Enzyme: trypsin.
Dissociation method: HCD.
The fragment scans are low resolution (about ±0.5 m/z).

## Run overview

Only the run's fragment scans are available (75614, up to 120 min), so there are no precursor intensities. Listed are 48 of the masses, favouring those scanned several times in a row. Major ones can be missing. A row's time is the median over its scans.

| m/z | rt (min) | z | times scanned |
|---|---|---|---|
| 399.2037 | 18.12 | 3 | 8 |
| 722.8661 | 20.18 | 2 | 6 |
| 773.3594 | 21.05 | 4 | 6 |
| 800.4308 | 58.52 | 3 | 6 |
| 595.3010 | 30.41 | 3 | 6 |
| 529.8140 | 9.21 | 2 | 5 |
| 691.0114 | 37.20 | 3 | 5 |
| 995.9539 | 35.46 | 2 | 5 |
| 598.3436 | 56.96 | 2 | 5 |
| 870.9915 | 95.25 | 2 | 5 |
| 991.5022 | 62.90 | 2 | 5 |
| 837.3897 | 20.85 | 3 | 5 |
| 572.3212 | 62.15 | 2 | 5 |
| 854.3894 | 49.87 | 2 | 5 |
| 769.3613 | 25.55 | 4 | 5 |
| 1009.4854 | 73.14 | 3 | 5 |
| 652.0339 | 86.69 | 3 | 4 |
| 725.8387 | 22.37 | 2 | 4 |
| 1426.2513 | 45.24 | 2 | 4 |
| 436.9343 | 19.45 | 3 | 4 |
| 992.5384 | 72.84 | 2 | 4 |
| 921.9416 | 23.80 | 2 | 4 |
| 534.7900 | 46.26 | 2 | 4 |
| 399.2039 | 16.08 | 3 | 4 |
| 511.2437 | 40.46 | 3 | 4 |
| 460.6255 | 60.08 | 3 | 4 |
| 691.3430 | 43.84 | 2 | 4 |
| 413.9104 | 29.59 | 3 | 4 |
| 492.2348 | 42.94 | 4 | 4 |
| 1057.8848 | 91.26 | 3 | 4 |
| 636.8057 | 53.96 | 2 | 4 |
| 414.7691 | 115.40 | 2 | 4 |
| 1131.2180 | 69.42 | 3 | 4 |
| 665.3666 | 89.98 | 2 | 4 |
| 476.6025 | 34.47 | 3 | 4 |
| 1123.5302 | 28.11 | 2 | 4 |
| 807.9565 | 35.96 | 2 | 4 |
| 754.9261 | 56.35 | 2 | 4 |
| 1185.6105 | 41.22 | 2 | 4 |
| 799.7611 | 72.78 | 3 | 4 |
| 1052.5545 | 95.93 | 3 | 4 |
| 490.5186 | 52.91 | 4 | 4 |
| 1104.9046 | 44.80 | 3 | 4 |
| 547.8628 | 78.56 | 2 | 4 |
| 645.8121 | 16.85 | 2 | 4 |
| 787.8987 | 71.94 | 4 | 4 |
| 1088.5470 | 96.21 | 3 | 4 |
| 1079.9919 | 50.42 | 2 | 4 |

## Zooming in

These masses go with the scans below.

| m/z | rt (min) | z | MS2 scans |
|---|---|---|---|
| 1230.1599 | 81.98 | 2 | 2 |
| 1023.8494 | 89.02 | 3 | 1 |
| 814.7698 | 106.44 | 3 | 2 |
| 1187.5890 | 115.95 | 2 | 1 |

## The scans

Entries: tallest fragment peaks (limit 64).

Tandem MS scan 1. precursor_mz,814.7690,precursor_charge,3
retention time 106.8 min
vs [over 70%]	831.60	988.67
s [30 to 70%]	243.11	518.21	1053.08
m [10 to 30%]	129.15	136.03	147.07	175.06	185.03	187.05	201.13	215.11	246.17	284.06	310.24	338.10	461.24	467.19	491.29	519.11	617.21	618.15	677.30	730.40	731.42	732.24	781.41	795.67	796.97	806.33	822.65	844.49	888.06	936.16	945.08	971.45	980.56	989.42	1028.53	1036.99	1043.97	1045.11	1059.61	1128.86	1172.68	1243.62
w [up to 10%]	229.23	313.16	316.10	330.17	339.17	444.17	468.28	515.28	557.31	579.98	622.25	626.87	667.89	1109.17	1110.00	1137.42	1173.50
Peaks accounted for:
147.07 y1 +K
246.17 y2 +V
1059.61 y9
1172.68 y10 +L
1243.62 y11 +A
622.25 y11 2+
731.42 y13 2+ +FA
831.60 y15 2+ +AE
888.06 y16 2+ +I
945.08 y17 2+ +N
988.67 y18 2+ +S
1053.08 y19 2+ +E
338.10 b3 +[-17.0265]-QLL
467.19 b4 +E
781.41 b7 +SNI
936.16 y17-H2O 2+
626.87 b12-H2O 2+
310.24 a3
Shortlist:
1. [-17.0265]-QLLESNIAEFAALQATREDIVK, firm

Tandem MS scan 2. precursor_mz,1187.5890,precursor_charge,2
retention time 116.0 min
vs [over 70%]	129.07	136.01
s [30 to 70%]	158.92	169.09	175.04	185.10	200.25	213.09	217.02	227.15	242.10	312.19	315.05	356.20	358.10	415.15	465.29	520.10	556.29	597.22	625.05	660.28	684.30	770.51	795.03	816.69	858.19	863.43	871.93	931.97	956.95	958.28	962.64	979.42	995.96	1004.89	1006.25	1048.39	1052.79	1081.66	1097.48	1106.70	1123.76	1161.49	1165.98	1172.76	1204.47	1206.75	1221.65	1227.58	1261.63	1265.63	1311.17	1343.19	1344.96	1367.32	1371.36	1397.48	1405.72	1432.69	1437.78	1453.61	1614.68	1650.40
Peaks accounted for: nothing assigned
Shortlist: unknown

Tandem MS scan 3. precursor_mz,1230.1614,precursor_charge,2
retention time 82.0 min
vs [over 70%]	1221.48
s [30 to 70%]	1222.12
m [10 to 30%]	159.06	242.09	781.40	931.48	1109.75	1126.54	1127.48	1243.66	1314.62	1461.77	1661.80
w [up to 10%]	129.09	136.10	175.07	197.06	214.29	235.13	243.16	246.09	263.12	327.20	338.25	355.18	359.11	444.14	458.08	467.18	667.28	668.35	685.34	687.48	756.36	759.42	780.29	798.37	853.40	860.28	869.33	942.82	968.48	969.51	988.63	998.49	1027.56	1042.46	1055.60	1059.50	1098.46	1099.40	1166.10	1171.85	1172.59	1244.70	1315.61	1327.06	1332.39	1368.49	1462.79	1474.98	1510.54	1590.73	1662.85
Compared with scan 1, the neutral mass is about 17.02 Da heavier. Recurring here: that scan's y2, y9, y10, y11 and y18 2+. Shifted by that mass: scan 1's b3 to 355.18, b7 to 798.37.
Peaks accounted for:
246.09 y2 +VK
359.11 y3 +I
759.42 y6 +RED
860.28 y7 +T
931.48 y8 +A
1059.50 y9 +Q
1172.59 y10 +L
1243.66 y11 +A
1314.62 y12 +A
1461.77 y13 +F
1590.73 y14 +E
1661.80 y15 +A
988.63 y18 2+ +SNI
1109.75 y20 2+ +LE
1166.10 y21 2+ +L
242.09 b2 +QL
355.18 b3 +L
685.34 b6 +ESN
798.37 b7 +I
869.33 b8 +A
998.49 b9 +E
129.09 y1-H2O
1042.46 y9-NH3
338.25 b3-NH3
467.18 b4-NH3
667.28 b6-H2O
780.29 b7-H2O
781.40 b7-NH3
1098.46 b20-H2O 2+
327.20 a3
1221.48 prec-H2O 2+
1222.12 prec-NH3 2+
1244.70 y11 13C
1315.61 y12 13C
1462.79 y13 13C
1662.85 y15 13C
Shortlist:
1. QLLESNIAEFAALQATREDIVK, firm

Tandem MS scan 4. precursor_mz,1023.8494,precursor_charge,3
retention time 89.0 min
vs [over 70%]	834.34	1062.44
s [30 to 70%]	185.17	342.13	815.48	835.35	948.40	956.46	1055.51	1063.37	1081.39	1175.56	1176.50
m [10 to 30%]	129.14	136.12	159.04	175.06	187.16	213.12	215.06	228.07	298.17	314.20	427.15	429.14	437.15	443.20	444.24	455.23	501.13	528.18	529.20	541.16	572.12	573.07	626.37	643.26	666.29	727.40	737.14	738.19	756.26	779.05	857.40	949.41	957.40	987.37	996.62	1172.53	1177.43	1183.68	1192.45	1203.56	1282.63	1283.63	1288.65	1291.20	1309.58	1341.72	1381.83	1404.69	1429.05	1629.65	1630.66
Peaks accounted for:
175.06 y1 +R
437.15 y3 +YV
666.29 y5 +ND
834.34 y7 +PA
948.40 y8 +N
1062.44 y9 +N
1175.56 y10 +L
1288.65 y11 +I
1629.65 y14 +PDE
815.48 y14 2+
185.17 b2 +IA
298.17 b3 +I
429.14 b4 +M
215.06 b4 2+
857.40 b8
956.46 b9 +V
1055.51 b10 +V
1183.68 b11 +Q
1282.63 b12 +V
643.26 a6
136.12 Imm-Y
835.35 y7 13C
949.41 y8 13C
957.40 b9 13C
1063.37 y9 13C
1176.50 y10 13C
1283.63 b12 13C
1630.66 y14 13C
Shortlist:
1. IAIMQNGEVVQVGTPDEILNNPANDYVR, fair
2. IAIMQNGEVVQVGTPDEIINNPANDYVR, speculative

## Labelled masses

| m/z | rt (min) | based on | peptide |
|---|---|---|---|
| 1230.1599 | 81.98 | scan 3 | QLLESNIAEFAALQATREDIVK |
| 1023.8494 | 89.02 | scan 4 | IAIMQNGEVVQVGTPDEILNNPANDYVR (I or L uncertain) |
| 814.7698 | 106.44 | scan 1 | [-17.0265]-QLLESNIAEFAALQATREDIVK |
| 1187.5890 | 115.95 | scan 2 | unassigned |